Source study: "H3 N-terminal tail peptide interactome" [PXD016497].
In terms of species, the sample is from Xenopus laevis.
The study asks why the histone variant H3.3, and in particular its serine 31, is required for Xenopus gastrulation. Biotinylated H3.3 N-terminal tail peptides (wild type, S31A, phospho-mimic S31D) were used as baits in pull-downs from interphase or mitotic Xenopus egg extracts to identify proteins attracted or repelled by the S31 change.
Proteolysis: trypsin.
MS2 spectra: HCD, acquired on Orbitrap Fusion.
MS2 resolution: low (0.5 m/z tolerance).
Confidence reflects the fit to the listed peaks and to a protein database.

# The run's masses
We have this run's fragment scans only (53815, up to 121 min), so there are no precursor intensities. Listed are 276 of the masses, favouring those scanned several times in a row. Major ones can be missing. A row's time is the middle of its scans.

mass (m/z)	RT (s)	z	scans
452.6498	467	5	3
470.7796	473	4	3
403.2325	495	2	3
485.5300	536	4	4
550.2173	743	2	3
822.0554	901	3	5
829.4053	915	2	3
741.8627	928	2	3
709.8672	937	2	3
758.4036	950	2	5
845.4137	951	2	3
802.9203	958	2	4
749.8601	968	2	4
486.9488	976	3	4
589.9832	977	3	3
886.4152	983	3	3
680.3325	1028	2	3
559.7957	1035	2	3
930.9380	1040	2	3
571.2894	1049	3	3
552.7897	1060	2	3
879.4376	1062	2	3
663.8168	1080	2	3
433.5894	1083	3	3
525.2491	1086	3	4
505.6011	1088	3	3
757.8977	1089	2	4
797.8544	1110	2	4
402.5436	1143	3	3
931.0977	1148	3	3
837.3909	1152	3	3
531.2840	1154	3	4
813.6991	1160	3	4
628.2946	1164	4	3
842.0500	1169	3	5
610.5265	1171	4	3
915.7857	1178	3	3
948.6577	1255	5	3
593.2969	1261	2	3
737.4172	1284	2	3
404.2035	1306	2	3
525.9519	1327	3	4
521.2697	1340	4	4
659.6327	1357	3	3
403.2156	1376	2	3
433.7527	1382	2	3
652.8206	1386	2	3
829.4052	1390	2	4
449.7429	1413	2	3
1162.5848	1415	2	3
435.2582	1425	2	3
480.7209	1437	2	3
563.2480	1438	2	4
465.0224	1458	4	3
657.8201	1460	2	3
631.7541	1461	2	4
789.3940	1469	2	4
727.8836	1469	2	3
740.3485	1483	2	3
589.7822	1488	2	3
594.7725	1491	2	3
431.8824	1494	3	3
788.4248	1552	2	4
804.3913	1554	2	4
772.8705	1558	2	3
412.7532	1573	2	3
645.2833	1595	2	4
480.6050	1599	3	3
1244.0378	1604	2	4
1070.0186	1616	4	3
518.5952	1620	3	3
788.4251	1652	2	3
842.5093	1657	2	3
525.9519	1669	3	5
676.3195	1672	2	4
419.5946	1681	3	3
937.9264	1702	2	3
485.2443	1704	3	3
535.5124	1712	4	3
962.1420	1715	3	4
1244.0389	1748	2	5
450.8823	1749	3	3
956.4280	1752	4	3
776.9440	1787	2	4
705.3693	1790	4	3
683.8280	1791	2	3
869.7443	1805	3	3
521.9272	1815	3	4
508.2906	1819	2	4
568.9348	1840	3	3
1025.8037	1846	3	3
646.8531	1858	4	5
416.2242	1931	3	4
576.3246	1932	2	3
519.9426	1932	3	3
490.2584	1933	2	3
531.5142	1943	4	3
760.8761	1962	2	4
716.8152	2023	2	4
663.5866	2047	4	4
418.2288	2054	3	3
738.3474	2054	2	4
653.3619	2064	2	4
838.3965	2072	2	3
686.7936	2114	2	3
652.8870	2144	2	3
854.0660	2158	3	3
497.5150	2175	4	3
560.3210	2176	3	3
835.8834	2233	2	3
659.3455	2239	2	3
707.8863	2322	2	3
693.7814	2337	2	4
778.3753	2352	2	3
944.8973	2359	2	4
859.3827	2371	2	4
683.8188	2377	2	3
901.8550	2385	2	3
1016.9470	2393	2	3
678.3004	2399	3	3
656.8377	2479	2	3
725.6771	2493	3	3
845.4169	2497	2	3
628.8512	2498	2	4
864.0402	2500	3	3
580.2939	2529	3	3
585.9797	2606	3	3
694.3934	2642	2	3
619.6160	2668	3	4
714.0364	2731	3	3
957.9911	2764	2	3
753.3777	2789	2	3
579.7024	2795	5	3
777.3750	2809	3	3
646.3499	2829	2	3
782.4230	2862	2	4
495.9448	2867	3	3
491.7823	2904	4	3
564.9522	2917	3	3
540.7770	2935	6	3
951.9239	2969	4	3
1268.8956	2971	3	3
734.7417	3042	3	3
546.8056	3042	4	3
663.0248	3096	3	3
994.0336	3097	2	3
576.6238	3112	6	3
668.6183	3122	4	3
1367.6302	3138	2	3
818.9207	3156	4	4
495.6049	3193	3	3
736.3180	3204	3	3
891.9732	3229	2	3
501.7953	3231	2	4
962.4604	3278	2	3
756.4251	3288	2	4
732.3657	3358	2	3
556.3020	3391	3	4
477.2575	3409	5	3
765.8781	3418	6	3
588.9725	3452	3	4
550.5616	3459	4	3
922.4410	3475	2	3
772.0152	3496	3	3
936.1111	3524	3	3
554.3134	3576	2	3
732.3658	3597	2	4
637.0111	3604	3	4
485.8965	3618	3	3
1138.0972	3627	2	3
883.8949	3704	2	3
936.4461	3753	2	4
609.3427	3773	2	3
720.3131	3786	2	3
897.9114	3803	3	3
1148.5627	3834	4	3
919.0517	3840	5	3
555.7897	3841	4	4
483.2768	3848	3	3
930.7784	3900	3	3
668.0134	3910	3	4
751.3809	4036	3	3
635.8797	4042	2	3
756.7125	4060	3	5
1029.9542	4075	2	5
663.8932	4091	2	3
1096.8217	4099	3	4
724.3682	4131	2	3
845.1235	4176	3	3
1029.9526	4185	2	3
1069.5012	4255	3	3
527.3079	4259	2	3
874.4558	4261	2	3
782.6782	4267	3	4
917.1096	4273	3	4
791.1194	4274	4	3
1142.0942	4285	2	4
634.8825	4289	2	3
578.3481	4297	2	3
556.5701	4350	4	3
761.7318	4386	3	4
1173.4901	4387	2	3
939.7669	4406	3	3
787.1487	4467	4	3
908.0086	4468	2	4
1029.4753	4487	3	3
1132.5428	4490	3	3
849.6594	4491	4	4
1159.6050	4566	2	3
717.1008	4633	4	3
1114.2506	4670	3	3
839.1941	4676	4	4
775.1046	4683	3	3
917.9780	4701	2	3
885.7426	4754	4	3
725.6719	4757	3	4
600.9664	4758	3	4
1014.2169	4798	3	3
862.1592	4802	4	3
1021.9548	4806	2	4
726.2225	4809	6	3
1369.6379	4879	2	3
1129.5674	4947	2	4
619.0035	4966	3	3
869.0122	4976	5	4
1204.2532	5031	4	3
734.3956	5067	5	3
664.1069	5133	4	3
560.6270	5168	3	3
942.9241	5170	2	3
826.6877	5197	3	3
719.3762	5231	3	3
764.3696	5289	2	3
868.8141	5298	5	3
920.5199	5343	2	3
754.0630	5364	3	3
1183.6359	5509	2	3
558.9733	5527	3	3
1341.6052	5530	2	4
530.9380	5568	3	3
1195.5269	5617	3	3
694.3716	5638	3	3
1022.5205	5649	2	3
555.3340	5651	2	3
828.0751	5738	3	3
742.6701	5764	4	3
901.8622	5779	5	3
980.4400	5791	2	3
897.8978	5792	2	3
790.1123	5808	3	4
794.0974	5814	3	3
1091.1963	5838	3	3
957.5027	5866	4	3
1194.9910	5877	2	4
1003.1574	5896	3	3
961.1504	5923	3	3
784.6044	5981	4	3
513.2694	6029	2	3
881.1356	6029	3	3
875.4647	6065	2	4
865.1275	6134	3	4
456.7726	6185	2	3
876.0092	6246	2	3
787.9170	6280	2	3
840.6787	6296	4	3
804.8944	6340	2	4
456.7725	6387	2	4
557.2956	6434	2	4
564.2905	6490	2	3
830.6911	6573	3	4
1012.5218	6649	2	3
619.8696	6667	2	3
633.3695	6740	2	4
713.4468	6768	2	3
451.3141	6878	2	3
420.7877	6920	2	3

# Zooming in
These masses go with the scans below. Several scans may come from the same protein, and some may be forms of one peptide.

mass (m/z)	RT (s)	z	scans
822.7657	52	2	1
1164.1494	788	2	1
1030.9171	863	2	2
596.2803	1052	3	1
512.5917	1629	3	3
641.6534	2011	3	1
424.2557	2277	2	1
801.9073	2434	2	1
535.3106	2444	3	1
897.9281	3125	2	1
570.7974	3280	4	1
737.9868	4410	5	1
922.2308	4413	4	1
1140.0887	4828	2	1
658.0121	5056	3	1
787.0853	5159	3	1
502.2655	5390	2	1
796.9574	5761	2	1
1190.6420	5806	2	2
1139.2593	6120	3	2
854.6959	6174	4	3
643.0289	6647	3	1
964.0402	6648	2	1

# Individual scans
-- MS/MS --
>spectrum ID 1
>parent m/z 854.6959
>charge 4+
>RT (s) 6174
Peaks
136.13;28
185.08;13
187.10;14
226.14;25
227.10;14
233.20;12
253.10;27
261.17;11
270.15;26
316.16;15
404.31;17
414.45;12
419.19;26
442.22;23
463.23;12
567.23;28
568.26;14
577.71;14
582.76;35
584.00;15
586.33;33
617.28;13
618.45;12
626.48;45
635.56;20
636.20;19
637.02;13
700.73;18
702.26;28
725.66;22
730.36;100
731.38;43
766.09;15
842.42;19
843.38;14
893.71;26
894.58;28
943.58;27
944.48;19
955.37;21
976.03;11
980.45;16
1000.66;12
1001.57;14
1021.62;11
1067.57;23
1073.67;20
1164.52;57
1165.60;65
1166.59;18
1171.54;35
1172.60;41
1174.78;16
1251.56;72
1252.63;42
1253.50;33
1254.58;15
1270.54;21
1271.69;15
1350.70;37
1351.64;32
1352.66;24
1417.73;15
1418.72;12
Identified fragments:
m/z 404.31: y(3)
m/z 617.28: y(5)
m/z 980.45: y(8)
m/z 1067.57: y(9)
m/z 1164.52: y(10)
m/z 582.76: y(10)++
m/z 1251.56: y(11)
m/z 626.48: y(11)++
m/z 1350.70: y(12)
m/z 842.42: y(15)++
m/z 943.58: y(17)++
m/z 1073.67: y(19)++
m/z 270.15: b(2)
m/z 567.23: b(5)
m/z 730.36: b(6)
m/z 414.45: b(7)++
m/z 955.37: b(8)
m/z 1171.54: b(10)
m/z 586.33: b(10)++
m/z 1270.54: b(11)
m/z 1417.73: b(12)
m/z 766.09: b(13)++
m/z 253.10: b(2)-NH3
m/z 463.23: b(4)-NH3
m/z 568.26: b(5) isotope
m/z 731.38: b(6) isotope
m/z 1252.63: y(11) isotope
m/z 1271.69: b(11) isotope
m/z 1351.64: y(12) isotope
m/z 1418.72: b(12) isotope
Peptide call: LRPLSYPQTDVFLVCFSVVSPSSFENVKEK, almost certain, 99%
Protein: Cell division control protein 42 homolog (cdc42.S, A0A1L8FGB8)

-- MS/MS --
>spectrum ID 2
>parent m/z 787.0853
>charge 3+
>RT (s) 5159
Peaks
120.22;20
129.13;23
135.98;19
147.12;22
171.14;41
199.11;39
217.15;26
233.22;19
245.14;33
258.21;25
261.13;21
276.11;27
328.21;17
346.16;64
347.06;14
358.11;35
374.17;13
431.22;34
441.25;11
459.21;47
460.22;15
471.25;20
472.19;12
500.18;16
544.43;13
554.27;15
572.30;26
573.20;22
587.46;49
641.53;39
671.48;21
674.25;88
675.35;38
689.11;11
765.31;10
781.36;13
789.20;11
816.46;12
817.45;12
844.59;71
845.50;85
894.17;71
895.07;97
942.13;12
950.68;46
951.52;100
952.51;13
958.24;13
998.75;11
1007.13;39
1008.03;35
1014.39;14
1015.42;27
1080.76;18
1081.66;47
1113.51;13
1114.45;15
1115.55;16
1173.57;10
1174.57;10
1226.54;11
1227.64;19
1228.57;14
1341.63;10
Identified fragments:
m/z 147.12: y(1)
m/z 276.11: y(2)
m/z 674.25: y(6)
m/z 1173.57: y(10)
m/z 587.46: y(10)++
m/z 816.46: y(14)++
m/z 844.59: y(15)++
m/z 894.17: y(16)++
m/z 950.68: y(17)++
m/z 199.11: b(2)
m/z 346.16: b(3)
m/z 459.21: b(4)
m/z 572.30: b(5)
m/z 671.48: b(6)
m/z 129.13: y(1)-H2O
m/z 942.13: y(17)-H2O++
m/z 328.21: b(3)-H2O
m/z 441.25: b(4)-H2O
m/z 554.27: b(5)-H2O
m/z 641.53: b(12)-H2O++
m/z 171.14: a(2)
m/z 431.22: a(4)
m/z 781.36: p-H2O+++
m/z 460.22: b(4) isotope
m/z 675.35: y(6) isotope
Peptide call: TPFLLVGTQ(deam)IDLRDDPSTIEK, more likely than not, 80% or TPFLLVGTQIDLRDDPSTIEK with an M+1 precursor, less likely, 10%
Protein: Cell division control protein 42 homolog (cdc42.S, A0A1L8FGB8)

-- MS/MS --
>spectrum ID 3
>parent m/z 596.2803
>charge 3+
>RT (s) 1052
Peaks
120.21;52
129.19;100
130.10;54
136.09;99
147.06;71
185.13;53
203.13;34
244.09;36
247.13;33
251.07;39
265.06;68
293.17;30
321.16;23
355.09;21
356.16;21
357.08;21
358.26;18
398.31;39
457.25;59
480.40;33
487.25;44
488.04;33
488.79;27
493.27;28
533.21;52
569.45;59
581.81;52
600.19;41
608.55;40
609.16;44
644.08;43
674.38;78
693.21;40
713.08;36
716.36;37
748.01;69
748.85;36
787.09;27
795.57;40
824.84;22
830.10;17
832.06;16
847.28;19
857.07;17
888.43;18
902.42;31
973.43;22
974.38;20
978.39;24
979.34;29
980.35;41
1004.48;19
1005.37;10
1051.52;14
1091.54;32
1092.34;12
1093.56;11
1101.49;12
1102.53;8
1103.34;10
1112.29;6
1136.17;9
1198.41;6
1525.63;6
Identified fragments:
m/z 147.06: y(1)
m/z 457.25: y(4)
m/z 716.36: y(6)
m/z 902.42: y(8)
m/z 973.43: y(9)
m/z 487.25: y(9)++
m/z 1101.49: y(10)
m/z 609.16: y(11)++
m/z 674.38: y(12)++
m/z 748.01: y(13)++
m/z 293.17: b(2)
m/z 1198.41: y(11)-H2O
m/z 265.06: a(2)
m/z 120.21: imm. F
m/z 136.09: imm. Y
m/z 1102.53: y(10) isotope
Peptide call: EYFMDQAGEMKPGRK, almost certain, 99%
Protein: Activated RNA polymerase II transcriptional coactivator p15 (sub1.S, A0A1L8HRX1)

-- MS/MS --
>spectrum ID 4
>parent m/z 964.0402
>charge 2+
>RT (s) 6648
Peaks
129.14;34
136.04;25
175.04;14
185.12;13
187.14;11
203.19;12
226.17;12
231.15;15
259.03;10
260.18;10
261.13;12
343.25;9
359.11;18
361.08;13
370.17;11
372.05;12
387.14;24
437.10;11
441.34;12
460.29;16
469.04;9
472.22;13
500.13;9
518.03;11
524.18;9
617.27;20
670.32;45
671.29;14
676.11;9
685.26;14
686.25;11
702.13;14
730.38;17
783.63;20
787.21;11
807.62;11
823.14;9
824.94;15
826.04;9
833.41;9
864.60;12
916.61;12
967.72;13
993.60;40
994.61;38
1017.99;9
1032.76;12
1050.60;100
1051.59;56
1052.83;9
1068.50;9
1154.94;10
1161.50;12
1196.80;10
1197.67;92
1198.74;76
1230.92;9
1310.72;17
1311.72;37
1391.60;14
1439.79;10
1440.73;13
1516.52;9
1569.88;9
Identified fragments:
m/z 175.04: y(1)
m/z 361.08: y(3)
m/z 460.29: y(4)
m/z 670.32: y(6)
m/z 783.63: y(7)
m/z 993.60: y(9)
m/z 1050.60: y(10)
m/z 1197.67: y(11)
m/z 1310.72: y(12)
m/z 1439.79: y(13)
m/z 231.15: b(2)
m/z 359.11: b(3)
m/z 617.27: b(5)
m/z 730.38: b(6)
m/z 343.25: y(3)-H2O
m/z 203.19: a(2)
m/z 671.29: y(6) isotope
m/z 1051.59: y(10) isotope
m/z 1198.74: y(11) isotope
Peptide call: VMQEEIFGPLLPIVSVR, almost certain, 99%
Protein: Aldehyde dehydrogenase (aldh3a2.S, Q6GR28)

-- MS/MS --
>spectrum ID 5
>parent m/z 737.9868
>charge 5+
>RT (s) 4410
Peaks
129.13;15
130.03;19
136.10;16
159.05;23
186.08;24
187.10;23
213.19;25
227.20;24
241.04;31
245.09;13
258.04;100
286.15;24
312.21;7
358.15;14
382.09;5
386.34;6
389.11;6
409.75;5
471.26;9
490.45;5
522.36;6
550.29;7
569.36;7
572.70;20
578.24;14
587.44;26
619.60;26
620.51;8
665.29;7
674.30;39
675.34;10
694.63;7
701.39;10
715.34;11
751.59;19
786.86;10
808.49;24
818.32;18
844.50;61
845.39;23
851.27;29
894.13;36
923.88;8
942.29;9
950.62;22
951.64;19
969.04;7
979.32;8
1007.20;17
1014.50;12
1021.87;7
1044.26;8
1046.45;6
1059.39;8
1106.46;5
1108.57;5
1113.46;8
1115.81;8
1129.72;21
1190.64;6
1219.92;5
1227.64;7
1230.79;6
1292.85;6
Identified fragments:
m/z 389.11: y(3)
m/z 490.45: y(4)
m/z 674.30: y(6)
m/z 587.44: y(10)++
m/z 701.39: y(12)++
m/z 844.50: y(15)++
m/z 1007.20: y(18)++
m/z 786.86: y(21)+++
m/z 286.15: b(2)
m/z 129.13: y(1)-H2O
m/z 130.03: y(1)-NH3
m/z 1190.64: b(21)-H2O++
m/z 258.04: a(2)
m/z 894.13: y(16)++ or b(15)++
m/z 950.62: y(17)++ or b(16)++
m/z 159.05: imm. W
m/z 675.34: y(6) isotope
Peptide call: WVPEITHHCPKTPFLLVGTQIDLRDDPSTIEK, highly likely, 90%
Protein: Cell division control protein 42 homolog (cdc42.S, A0A1L8FGB8)

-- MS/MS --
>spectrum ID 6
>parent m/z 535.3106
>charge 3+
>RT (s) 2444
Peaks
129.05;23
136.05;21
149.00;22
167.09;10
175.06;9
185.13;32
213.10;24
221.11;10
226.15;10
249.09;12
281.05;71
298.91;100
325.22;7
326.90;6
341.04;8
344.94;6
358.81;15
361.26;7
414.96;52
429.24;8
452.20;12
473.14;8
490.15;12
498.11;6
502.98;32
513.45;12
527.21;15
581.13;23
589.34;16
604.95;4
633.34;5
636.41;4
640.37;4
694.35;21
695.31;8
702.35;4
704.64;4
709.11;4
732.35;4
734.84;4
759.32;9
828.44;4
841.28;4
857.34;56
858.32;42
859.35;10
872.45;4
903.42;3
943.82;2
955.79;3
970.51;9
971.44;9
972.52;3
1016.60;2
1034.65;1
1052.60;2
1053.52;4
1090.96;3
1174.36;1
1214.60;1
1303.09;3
Identified fragments: none
Peptide call: no confident match

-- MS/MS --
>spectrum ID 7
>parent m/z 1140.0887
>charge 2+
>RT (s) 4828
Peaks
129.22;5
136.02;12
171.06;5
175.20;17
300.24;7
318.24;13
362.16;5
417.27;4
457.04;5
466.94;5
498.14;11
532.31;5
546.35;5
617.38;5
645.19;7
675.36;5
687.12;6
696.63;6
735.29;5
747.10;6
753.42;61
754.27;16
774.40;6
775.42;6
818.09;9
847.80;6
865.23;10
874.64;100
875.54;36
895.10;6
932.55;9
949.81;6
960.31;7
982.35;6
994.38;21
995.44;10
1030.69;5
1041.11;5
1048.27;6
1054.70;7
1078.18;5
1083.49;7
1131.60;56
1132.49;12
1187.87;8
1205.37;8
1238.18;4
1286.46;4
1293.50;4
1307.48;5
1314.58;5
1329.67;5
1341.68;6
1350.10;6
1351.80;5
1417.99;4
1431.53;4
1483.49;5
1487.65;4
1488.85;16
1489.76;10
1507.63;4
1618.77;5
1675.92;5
Identified fragments:
m/z 175.20: y(1)
m/z 865.23: y(7)
m/z 994.38: y(8)
m/z 753.42: y(13)++
m/z 818.09: y(14)++
m/z 874.64: y(15)++
m/z 171.06: b(2)
m/z 318.24: b(3)
m/z 417.27: b(4)
m/z 532.31: b(5)
m/z 645.19: b(6)
m/z 774.40: b(7)
m/z 1205.37: y(10)-NH3
m/z 1487.65: y(13)-H2O
m/z 1488.85: y(13)-NH3
m/z 300.24: b(3)-H2O
m/z 617.38: a(6)
m/z 136.02: imm. Y
m/z 995.44: y(8) isotope
m/z 1489.76: y(13)-NH3 isotope
Peptide call: AVFVDLEPSVIDEVRNGTYR, highly likely, 90%
Protein: Tubulin alpha chain (tuba5.L, A0A1L8HEI6)

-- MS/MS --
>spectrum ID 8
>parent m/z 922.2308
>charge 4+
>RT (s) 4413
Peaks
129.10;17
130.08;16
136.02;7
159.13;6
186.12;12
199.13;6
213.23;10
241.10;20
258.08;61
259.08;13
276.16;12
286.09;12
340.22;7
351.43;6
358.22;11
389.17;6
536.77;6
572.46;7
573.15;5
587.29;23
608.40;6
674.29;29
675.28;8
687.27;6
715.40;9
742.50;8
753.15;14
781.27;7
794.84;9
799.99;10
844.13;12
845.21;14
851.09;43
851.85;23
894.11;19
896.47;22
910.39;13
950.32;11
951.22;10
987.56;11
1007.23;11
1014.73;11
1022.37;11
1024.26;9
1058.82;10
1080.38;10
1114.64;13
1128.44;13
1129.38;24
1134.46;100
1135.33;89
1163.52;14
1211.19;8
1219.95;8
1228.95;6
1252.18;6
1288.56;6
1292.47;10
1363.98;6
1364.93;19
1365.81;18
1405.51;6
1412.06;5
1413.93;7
Same neutral mass as scan 5, in a different charge state and at about the same time. The peaks in common include that scan's b(2), y(3), y(6), y(10)++ and y(18)++.
Identified fragments:
m/z 276.16: y(2)
m/z 389.17: y(3)
m/z 674.29: y(6)
m/z 587.29: y(10)++
m/z 1288.56: y(11)
m/z 1007.23: y(18)++
m/z 1129.38: y(20)++
m/z 753.15: y(20)+++
m/z 1292.47: y(23)++
m/z 896.47: y(24)+++
m/z 1412.06: y(25)++
m/z 987.56: y(26)+++
m/z 1134.46: y(30)+++
m/z 286.09: b(2)
m/z 715.40: b(12)++
m/z 129.10: y(1)-H2O
m/z 258.08: a(2)
m/z 894.11: y(16)++ or b(15)++
m/z 950.32: y(17)++ or b(16)++
m/z 675.28: y(6) isotope
Peptide call: WVPEITHHCPKTPFLLVGTQIDLRDDPSTIEK, almost certain, 99%
Protein: Cell division control protein 42 homolog (cdc42.S, A0A1L8FGB8)

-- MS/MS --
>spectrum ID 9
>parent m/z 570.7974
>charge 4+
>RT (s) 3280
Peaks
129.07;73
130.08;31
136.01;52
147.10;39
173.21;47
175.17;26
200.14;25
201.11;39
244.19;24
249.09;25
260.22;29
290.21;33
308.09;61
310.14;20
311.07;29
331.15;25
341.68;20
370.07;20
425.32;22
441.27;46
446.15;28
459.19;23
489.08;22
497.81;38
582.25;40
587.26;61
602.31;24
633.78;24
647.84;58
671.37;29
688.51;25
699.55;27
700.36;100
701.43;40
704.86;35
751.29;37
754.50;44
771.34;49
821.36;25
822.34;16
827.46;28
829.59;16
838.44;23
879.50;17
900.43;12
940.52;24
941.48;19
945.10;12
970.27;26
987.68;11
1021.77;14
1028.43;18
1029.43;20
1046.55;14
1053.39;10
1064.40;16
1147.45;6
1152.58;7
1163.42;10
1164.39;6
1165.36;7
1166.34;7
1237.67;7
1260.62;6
Identified fragments:
m/z 147.10: y(1)
m/z 260.22: y(2)
m/z 331.15: y(3)
m/z 459.19: y(4)
m/z 587.26: y(5)
m/z 700.36: y(6)
m/z 771.34: y(7)
m/z 308.09: b(3)
m/z 821.36: b(8)
m/z 1064.40: b(10)
m/z 1163.42: b(11)
m/z 582.25: b(11)++
m/z 647.84: b(12)++
m/z 704.86: b(13)++
m/z 129.07: y(1)-H2O
m/z 441.27: y(4)-H2O
m/z 838.44: b(16)-H2O++
m/z 701.43: y(6) isotope
m/z 822.34: b(8) isotope
m/z 1164.39: b(11) isotope
Peptide call: GLHPDSVDKDVMNTAIQQAIK, almost certain, 99%
Protein: Cytoplasmic 60S subunit biogenesis factor ZNF622 (znf622.L, A0A8J1KV82)

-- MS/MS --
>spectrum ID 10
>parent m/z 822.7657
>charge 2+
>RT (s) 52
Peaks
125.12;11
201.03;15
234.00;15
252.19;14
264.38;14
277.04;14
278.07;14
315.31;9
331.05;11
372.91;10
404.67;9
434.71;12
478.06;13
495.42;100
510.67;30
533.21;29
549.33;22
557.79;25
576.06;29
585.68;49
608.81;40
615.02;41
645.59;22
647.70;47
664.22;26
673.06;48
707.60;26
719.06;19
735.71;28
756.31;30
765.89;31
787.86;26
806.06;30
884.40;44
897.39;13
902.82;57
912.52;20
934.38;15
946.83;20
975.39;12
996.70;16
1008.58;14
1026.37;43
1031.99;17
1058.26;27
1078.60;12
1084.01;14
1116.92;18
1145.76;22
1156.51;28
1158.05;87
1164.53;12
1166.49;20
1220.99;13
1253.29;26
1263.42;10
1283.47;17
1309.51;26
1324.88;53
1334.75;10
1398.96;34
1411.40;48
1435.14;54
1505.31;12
Identified fragments: none
Peptide call: unknown

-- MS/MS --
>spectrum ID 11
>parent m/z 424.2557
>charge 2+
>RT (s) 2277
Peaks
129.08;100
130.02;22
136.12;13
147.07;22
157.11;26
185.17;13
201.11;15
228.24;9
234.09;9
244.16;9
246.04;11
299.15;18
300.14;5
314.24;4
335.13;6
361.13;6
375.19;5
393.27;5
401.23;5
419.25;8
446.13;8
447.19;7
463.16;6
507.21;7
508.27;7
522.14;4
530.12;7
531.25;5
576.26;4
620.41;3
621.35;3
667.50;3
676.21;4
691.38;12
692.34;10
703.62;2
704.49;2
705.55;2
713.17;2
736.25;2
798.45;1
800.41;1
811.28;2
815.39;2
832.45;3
Identified fragments:
m/z 147.07: y(1)
m/z 246.04: y(2)
m/z 393.27: y(3)
m/z 507.21: y(4)
m/z 620.41: y(5)
m/z 691.38: y(6)
m/z 157.11: b(2)
m/z 375.19: y(3)-H2O
m/z 129.08: a(2)
m/z 228.24: b(3) or y(2)-H2O
Peptide call: GVAINFVK, highly likely, 95%
Protein: Eukaryotic initiation factor 4A-III-A (eif4a3-a, Q5U526) (or a close relative)

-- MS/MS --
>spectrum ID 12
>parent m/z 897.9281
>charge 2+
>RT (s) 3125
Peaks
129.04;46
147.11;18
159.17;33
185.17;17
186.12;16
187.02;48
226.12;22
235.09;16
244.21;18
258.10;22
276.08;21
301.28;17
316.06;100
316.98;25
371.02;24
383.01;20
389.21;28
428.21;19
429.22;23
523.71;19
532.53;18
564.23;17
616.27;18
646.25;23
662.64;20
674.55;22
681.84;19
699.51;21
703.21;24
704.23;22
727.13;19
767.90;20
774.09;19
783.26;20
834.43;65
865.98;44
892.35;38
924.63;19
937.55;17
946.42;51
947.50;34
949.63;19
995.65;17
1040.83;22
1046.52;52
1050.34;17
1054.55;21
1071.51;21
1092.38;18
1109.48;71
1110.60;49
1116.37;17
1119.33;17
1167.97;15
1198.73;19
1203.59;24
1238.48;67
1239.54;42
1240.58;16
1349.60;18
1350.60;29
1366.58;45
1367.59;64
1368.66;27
Identified fragments:
m/z 276.08: y(2)
m/z 389.21: y(3)
m/z 616.27: y(6)
m/z 703.21: y(7)
m/z 946.42: y(9)
m/z 1109.48: y(10)
m/z 1238.48: y(11)
m/z 1366.58: y(12)
m/z 187.02: b(2)
m/z 316.06: b(3)
m/z 429.22: b(4)
m/z 1092.38: b(9)
m/z 258.10: y(2)-H2O
m/z 1349.60: y(12)-NH3
m/z 159.17: a(2)
m/z 947.50: y(9) isotope
m/z 1110.60: y(10) isotope
m/z 1239.54: y(11) isotope
Peptide call: DAEIQEYQDSGAVLTR, almost certain, 99%
Protein: Non-homologous end-joining factor 1 (nhej1.S, A0A1L8ENT6)

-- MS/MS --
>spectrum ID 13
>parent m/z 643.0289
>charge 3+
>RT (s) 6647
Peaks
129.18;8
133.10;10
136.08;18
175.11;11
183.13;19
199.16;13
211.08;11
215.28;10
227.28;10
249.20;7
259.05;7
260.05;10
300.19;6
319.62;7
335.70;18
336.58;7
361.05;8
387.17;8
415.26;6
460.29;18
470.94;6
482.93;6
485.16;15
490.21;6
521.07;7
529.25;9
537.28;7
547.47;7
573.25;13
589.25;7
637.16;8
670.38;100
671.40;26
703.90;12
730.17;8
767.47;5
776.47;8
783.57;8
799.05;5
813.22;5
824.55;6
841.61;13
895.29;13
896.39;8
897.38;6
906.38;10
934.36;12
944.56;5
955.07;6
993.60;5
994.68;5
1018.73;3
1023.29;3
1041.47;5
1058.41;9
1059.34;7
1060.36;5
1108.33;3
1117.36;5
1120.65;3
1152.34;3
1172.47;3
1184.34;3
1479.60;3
Same neutral mass as scan 4, at another charge and at about the same time. Shared peaks include scan 4's b(6), y(1), y(3), y(4), y(6), y(7) and y(9).
Identified fragments:
m/z 175.11: y(1)
m/z 361.05: y(3)
m/z 460.29: y(4)
m/z 573.25: y(5)
m/z 670.38: y(6)
m/z 335.70: y(6)++
m/z 783.57: y(7)
m/z 993.60: y(9)
m/z 730.17: b(6)
m/z 934.36: b(8)
m/z 589.25: a(5)
m/z 637.16: p-H2O+++
m/z 671.40: y(6) isotope
Peptide call: VMQEEIFGPLLPIVSVR, almost certain, 99%
Protein: Aldehyde dehydrogenase (aldh3a2.S, Q6GR28)

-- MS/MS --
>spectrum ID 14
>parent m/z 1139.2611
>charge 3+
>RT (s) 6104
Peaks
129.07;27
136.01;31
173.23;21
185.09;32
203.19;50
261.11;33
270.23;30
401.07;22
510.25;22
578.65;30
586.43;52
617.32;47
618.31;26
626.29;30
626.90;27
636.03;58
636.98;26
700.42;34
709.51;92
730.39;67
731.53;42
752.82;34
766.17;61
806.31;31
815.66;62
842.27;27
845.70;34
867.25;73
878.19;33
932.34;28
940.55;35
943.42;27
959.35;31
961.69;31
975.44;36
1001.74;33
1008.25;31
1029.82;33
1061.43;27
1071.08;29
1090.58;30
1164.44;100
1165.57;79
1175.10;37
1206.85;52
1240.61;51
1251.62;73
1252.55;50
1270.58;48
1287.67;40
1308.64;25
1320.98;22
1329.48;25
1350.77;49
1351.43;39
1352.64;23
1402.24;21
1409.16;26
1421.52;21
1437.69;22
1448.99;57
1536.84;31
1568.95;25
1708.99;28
Same neutral mass as scan 1, in a different charge state. Shared peaks include that scan's b(13)++, y(5), y(10), y(11), y(11)++, y(12), y(15)++ and y(17)++.
Identified fragments:
m/z 617.32: y(5)
m/z 1164.44: y(10)
m/z 1251.62: y(11)
m/z 626.29: y(11)++
m/z 1350.77: y(12)
m/z 1536.84: y(14)
m/z 842.27: y(15)++
m/z 943.42: y(17)++
m/z 270.23: b(2)
m/z 730.39: b(6)
m/z 586.43: b(10)++
m/z 1270.58: b(11)
m/z 636.03: b(11)++
m/z 709.51: b(12)++
m/z 766.17: b(13)++
m/z 815.66: b(14)++
m/z 867.25: b(15)++
m/z 940.55: b(16)++
m/z 1175.10: b(21)++
m/z 1090.58: b(29)+++
m/z 129.07: y(1)-H2O
m/z 136.01: imm. Y
m/z 1165.57: y(10) isotope
m/z 1252.55: y(11) isotope
Peptide call: LRPLSYPQTDVFLVCFSVVSPSSFENVKEK, highly likely, 90%
Protein: Cell division control protein 42 homolog (cdc42.S, A0A1L8FGB8)

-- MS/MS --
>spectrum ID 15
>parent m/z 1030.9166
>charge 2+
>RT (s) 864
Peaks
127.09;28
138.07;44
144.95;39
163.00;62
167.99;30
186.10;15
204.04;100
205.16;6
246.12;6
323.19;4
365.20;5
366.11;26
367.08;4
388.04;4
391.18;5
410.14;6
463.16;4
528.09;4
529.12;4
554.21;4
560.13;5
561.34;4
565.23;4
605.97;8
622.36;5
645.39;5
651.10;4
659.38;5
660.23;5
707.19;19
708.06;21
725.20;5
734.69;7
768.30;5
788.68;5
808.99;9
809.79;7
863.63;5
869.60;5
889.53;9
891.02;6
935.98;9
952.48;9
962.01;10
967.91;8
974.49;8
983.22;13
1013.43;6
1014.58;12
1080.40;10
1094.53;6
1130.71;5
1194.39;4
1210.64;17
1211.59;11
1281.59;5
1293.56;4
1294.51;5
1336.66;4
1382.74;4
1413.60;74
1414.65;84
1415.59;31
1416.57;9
Identified fragments: none
Peptide call: not identified

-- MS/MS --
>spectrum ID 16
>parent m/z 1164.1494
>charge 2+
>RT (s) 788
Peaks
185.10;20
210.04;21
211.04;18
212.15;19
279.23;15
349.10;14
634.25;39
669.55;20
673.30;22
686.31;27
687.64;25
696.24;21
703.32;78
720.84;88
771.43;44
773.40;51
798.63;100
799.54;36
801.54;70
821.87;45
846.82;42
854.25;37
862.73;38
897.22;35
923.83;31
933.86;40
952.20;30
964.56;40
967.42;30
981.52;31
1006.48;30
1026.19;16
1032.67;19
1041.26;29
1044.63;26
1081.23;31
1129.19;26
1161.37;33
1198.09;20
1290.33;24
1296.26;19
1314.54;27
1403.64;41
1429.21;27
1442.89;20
Identified fragments: none
Peptide call: no peptide assigned

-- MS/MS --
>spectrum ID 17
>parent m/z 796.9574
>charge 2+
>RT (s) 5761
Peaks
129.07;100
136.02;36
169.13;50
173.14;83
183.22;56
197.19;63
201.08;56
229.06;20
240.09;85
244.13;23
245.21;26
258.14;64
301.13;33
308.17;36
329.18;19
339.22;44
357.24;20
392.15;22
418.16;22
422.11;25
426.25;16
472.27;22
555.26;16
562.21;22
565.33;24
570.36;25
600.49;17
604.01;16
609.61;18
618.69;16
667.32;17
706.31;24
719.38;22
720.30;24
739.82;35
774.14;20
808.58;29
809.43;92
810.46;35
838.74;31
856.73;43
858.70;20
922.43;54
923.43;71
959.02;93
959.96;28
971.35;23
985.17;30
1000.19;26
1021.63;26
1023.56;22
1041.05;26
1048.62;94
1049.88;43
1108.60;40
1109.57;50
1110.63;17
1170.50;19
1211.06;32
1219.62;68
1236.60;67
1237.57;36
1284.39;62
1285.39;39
Identified fragments:
m/z 418.16: y(4)
m/z 565.33: y(5)
m/z 809.43: y(7)
m/z 922.43: y(8)
m/z 1021.63: y(9)
m/z 1108.60: y(10)
m/z 1236.60: y(11)
m/z 719.38: y(13)++
m/z 258.14: b(3)
m/z 357.24: b(4)
m/z 240.09: b(3)-H2O
m/z 339.22: b(4)-H2O
m/z 555.26: b(6)-NH3
m/z 129.07: a(2)
m/z 329.18: a(4)
m/z 810.46: y(7) isotope
m/z 1237.57: y(11) isotope
Peptide call: GVTVQSVLPFFVATK, almost certain, 99%
Protein: Very-long-chain 3-oxoacyl-CoA reductase-B (hsd17b12-b, Q8AVY8)

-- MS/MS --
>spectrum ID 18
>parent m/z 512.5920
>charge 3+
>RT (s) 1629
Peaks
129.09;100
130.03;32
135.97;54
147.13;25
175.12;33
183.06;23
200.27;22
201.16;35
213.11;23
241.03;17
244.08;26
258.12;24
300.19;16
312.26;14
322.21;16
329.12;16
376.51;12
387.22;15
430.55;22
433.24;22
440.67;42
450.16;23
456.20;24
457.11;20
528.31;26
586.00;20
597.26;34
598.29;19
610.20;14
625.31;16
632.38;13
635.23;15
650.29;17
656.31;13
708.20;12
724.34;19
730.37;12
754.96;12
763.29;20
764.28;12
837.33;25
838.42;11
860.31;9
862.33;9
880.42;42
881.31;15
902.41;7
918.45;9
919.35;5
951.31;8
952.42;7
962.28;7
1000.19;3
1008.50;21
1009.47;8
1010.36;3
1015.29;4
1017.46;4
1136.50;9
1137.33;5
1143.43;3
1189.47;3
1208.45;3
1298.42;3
Identified fragments:
m/z 147.13: y(1)
m/z 183.06: y(3)++
m/z 528.31: y(4)
m/z 656.31: y(5)
m/z 244.08: b(5)++
m/z 880.42: b(8)
m/z 440.67: b(8)++
m/z 1008.50: b(9)
m/z 129.09: y(1)-H2O
m/z 213.11: b(2)-NH3
m/z 135.97: imm. Y
m/z 881.31: b(8) isotope
m/z 1009.47: b(9) isotope
Peptide call: KTTVGKHQQYDCK, highly likely, 90%
Protein: Active breakpoint cluster region-related protein (XELAEV_18014185mg, A0A974HUW3)

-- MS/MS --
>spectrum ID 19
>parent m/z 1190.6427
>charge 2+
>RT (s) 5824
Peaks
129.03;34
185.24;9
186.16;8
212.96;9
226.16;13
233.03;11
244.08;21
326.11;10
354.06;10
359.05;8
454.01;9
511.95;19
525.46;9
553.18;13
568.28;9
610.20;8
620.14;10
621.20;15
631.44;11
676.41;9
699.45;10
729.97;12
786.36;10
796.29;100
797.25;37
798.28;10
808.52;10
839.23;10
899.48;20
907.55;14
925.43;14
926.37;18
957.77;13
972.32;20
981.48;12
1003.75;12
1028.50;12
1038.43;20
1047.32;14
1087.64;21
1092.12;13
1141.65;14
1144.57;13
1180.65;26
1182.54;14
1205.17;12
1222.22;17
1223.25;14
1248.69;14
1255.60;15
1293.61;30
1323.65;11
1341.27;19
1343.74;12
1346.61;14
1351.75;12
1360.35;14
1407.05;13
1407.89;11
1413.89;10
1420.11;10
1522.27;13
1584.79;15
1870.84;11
Identified fragments:
m/z 244.08: y(2)
m/z 796.29: y(7)
m/z 925.43: y(8)
m/z 1038.43: y(9)
m/z 1180.65: y(11)
m/z 1293.61: y(12)
m/z 1087.64: b(10)
m/z 1584.79: b(15)
m/z 129.03: y(1)-H2O
m/z 226.16: y(2)-H2O
m/z 354.06: y(3)-H2O
m/z 1182.54: b(11)-H2O
m/z 797.25: y(7) isotope
Peptide call: GLKNVFDEAILAALEPPETQPK, highly likely, 90%
Protein: Cell division control protein 42 homolog (cdc42.S, A0A1L8FGB8)

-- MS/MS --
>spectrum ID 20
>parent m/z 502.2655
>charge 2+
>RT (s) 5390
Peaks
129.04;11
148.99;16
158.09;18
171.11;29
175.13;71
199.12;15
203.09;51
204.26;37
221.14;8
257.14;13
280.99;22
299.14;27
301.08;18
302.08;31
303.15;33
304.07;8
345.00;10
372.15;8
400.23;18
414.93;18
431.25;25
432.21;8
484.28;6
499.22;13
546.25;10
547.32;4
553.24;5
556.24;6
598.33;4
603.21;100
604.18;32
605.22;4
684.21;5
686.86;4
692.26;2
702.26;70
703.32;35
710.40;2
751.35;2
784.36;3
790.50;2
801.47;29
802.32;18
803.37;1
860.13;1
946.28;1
Identified fragments:
m/z 303.15: y(3)
m/z 431.25: y(5)
m/z 546.25: y(6)
m/z 603.21: y(7)
m/z 702.26: y(8)
m/z 801.47: y(9)
m/z 203.09: b(2)
m/z 302.08: b(3)
m/z 129.04: y(1)-H2O
m/z 784.36: y(9)-NH3
m/z 556.24: b(6)-NH3
m/z 175.13: a(2)
m/z 432.21: y(5) isotope
m/z 547.32: y(6) isotope
m/z 604.18: y(7) isotope
m/z 703.32: y(8) isotope
m/z 802.32: y(9) isotope
Peptide call: CVVVGDGAVGK, almost certain, 99%
Protein: Cell division control protein 42 homolog (cdc42.S, A0A1L8FGB8)

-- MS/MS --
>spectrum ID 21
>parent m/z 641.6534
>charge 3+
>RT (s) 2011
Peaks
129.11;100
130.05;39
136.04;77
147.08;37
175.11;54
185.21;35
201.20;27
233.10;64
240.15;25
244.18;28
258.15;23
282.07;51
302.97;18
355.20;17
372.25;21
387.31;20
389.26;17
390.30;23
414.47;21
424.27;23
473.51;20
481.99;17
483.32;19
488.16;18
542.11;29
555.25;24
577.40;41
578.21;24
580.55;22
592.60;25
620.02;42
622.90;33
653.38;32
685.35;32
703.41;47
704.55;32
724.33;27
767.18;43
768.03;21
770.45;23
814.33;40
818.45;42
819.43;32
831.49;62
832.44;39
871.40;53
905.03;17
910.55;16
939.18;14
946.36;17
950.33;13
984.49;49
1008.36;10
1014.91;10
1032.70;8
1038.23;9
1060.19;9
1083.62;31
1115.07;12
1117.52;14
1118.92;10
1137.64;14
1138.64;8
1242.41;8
Compared with scan 12, the neutral mass is about 128.10 Da heavier. The peaks in common include scan 12's y(3), y(7) and y(9).
Identified fragments:
m/z 175.11: y(1)
m/z 389.26: y(3)
m/z 703.41: y(7)
m/z 818.45: y(8)
m/z 946.36: y(9)
m/z 555.25: y(10)++
m/z 620.02: y(11)++
m/z 244.18: b(2)
m/z 685.35: b(6)
m/z 814.33: b(7)
m/z 258.15: y(2)-H2O
m/z 372.25: y(3)-NH3
m/z 136.04: imm. Y
Peptide call: KDAEIQEYQDSGAVLTR, almost certain, 99%
Protein: Non-homologous end-joining factor 1 (nhej1.S, A0A1L8ENT6)

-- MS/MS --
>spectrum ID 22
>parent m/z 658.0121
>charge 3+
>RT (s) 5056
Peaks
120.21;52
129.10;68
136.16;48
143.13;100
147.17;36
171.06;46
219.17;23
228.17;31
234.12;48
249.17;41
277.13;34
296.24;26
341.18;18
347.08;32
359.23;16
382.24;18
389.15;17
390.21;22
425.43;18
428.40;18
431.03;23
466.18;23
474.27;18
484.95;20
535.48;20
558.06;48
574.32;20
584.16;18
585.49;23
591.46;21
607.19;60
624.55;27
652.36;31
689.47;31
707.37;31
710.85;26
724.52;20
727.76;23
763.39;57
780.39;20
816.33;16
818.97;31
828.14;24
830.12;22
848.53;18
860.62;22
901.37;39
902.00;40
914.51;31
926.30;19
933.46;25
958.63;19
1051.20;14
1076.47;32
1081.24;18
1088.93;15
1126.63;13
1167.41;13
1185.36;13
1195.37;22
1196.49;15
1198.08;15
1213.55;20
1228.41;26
Identified fragments:
m/z 147.17: y(1)
m/z 234.12: y(2)
m/z 347.08: y(3)
m/z 574.32: y(5)
m/z 474.27: y(8)++
m/z 1076.47: y(9)
m/z 1213.55: y(10)
m/z 607.19: y(10)++
m/z 763.39: y(13)++
m/z 828.14: y(14)++
m/z 901.37: y(15)++
m/z 171.06: b(2)
m/z 129.10: y(1)-H2O
m/z 143.13: a(2)
m/z 652.36: p-H2O+++
m/z 120.21: imm. F
Peptide call: GIFELAQHEEMINILSK, almost certain, 99%
Protein: Kinetochore scaffold 1 (LOC108700584, A0A8J1LL48)

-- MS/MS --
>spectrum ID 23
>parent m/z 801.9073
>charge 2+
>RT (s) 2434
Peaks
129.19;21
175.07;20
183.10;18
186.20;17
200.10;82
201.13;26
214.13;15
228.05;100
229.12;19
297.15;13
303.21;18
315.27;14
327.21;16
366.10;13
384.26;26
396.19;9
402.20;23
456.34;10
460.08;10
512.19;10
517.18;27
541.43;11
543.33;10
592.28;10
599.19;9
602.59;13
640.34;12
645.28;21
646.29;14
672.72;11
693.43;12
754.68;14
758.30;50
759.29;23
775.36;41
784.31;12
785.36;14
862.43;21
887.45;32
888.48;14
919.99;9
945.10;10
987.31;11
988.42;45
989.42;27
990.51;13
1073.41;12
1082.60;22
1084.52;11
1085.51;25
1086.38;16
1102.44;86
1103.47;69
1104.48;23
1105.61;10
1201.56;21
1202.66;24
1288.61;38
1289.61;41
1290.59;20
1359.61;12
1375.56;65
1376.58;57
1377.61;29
Identified fragments:
m/z 175.07: y(1)
m/z 303.21: y(2)
m/z 517.18: y(4)
m/z 645.28: y(5)
m/z 758.30: y(6)
m/z 887.45: y(7)
m/z 988.42: y(8)
m/z 1102.44: y(9)
m/z 1288.61: y(11)
m/z 1375.56: y(12)
m/z 228.05: b(2)
m/z 1084.52: y(9)-H2O
m/z 1085.51: y(9)-NH3
m/z 297.15: b(3)-H2O
m/z 200.10: a(2)
m/z 384.26: y(3)-H2O or b(4)-H2O
m/z 402.20: y(3) or b(4)
m/z 1201.56: y(10) or b(11)
m/z 759.29: y(6) isotope
m/z 888.48: y(7) isotope
m/z 989.42: y(8) isotope
m/z 1086.38: y(9)-NH3 isotope
m/z 1103.47: y(9) isotope
m/z 1376.58: y(12) isotope
Peptide call: NLSSVNTELQDVQR, almost certain, 99%
Protein: Sec22l1b protein (sec22l1b, Q7ZWI9)

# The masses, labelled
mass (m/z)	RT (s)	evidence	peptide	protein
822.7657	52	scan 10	not assigned	-
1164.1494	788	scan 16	not assigned	-
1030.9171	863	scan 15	not assigned	-
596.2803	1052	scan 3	EYFMDQAGEMKPGRK	sub1.S
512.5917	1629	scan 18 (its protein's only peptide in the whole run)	KTTVGKHQQYDCK	Active breakpoint cluster region-related protein (A0A974HUW3) (rests on one peptide)
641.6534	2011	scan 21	KDAEIQEYQDSGAVLTR	nhej1.S
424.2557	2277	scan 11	GVAINFVK	eif4a3-a (or a close relative)
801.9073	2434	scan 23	NLSSVNTELQDVQR	sec22l1b
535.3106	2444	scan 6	not assigned	-
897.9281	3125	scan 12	DAEIQEYQDSGAVLTR	nhej1.S
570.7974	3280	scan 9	GLHPDSVDKDVMNTAIQQAIK	znf622.L
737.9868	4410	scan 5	WVPEITHHCPKTPFLLVGTQIDLRDDPSTIEK	cdc42.S
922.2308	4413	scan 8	WVPEITHHCPKTPFLLVGTQIDLRDDPSTIEK	cdc42.S
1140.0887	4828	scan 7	AVFVDLEPSVIDEVRNGTYR	tuba5.L
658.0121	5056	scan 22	GIFELAQHEEMINILSK	Kinetochore scaffold 1 (A0A8J1LL48)
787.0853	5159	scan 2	TPFLLVGTQ(deam)IDLRDDPSTIEK (uncertain)	cdc42.S
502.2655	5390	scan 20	CVVVGDGAVGK	cdc42.S
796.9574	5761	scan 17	GVTVQSVLPFFVATK	hsd17b12-b
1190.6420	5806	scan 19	GLKNVFDEAILAALEPPETQPK	cdc42.S
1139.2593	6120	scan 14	LRPLSYPQTDVFLVCFSVVSPSSFENVKEK	cdc42.S
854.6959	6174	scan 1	LRPLSYPQTDVFLVCFSVVSPSSFENVKEK	cdc42.S
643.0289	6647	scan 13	VMQEEIFGPLLPIVSVR	aldh3a2.S
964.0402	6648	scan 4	VMQEEIFGPLLPIVSVR	aldh3a2.S

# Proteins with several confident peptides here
- Scans 1, 2, 5, 8, 14, 19 and 20: 5 peptides of Cell division control protein 42 homolog (cdc42.S, A0A1L8FGB8). These scans cover residues 6-16, 67-128 and 164-185 of its 191 residues.
- Scans 12 and 21: 2 peptides of Non-homologous end-joining factor 1 (nhej1.S, A0A1L8ENT6). These scans cover residues 156-172 of its 297 residues.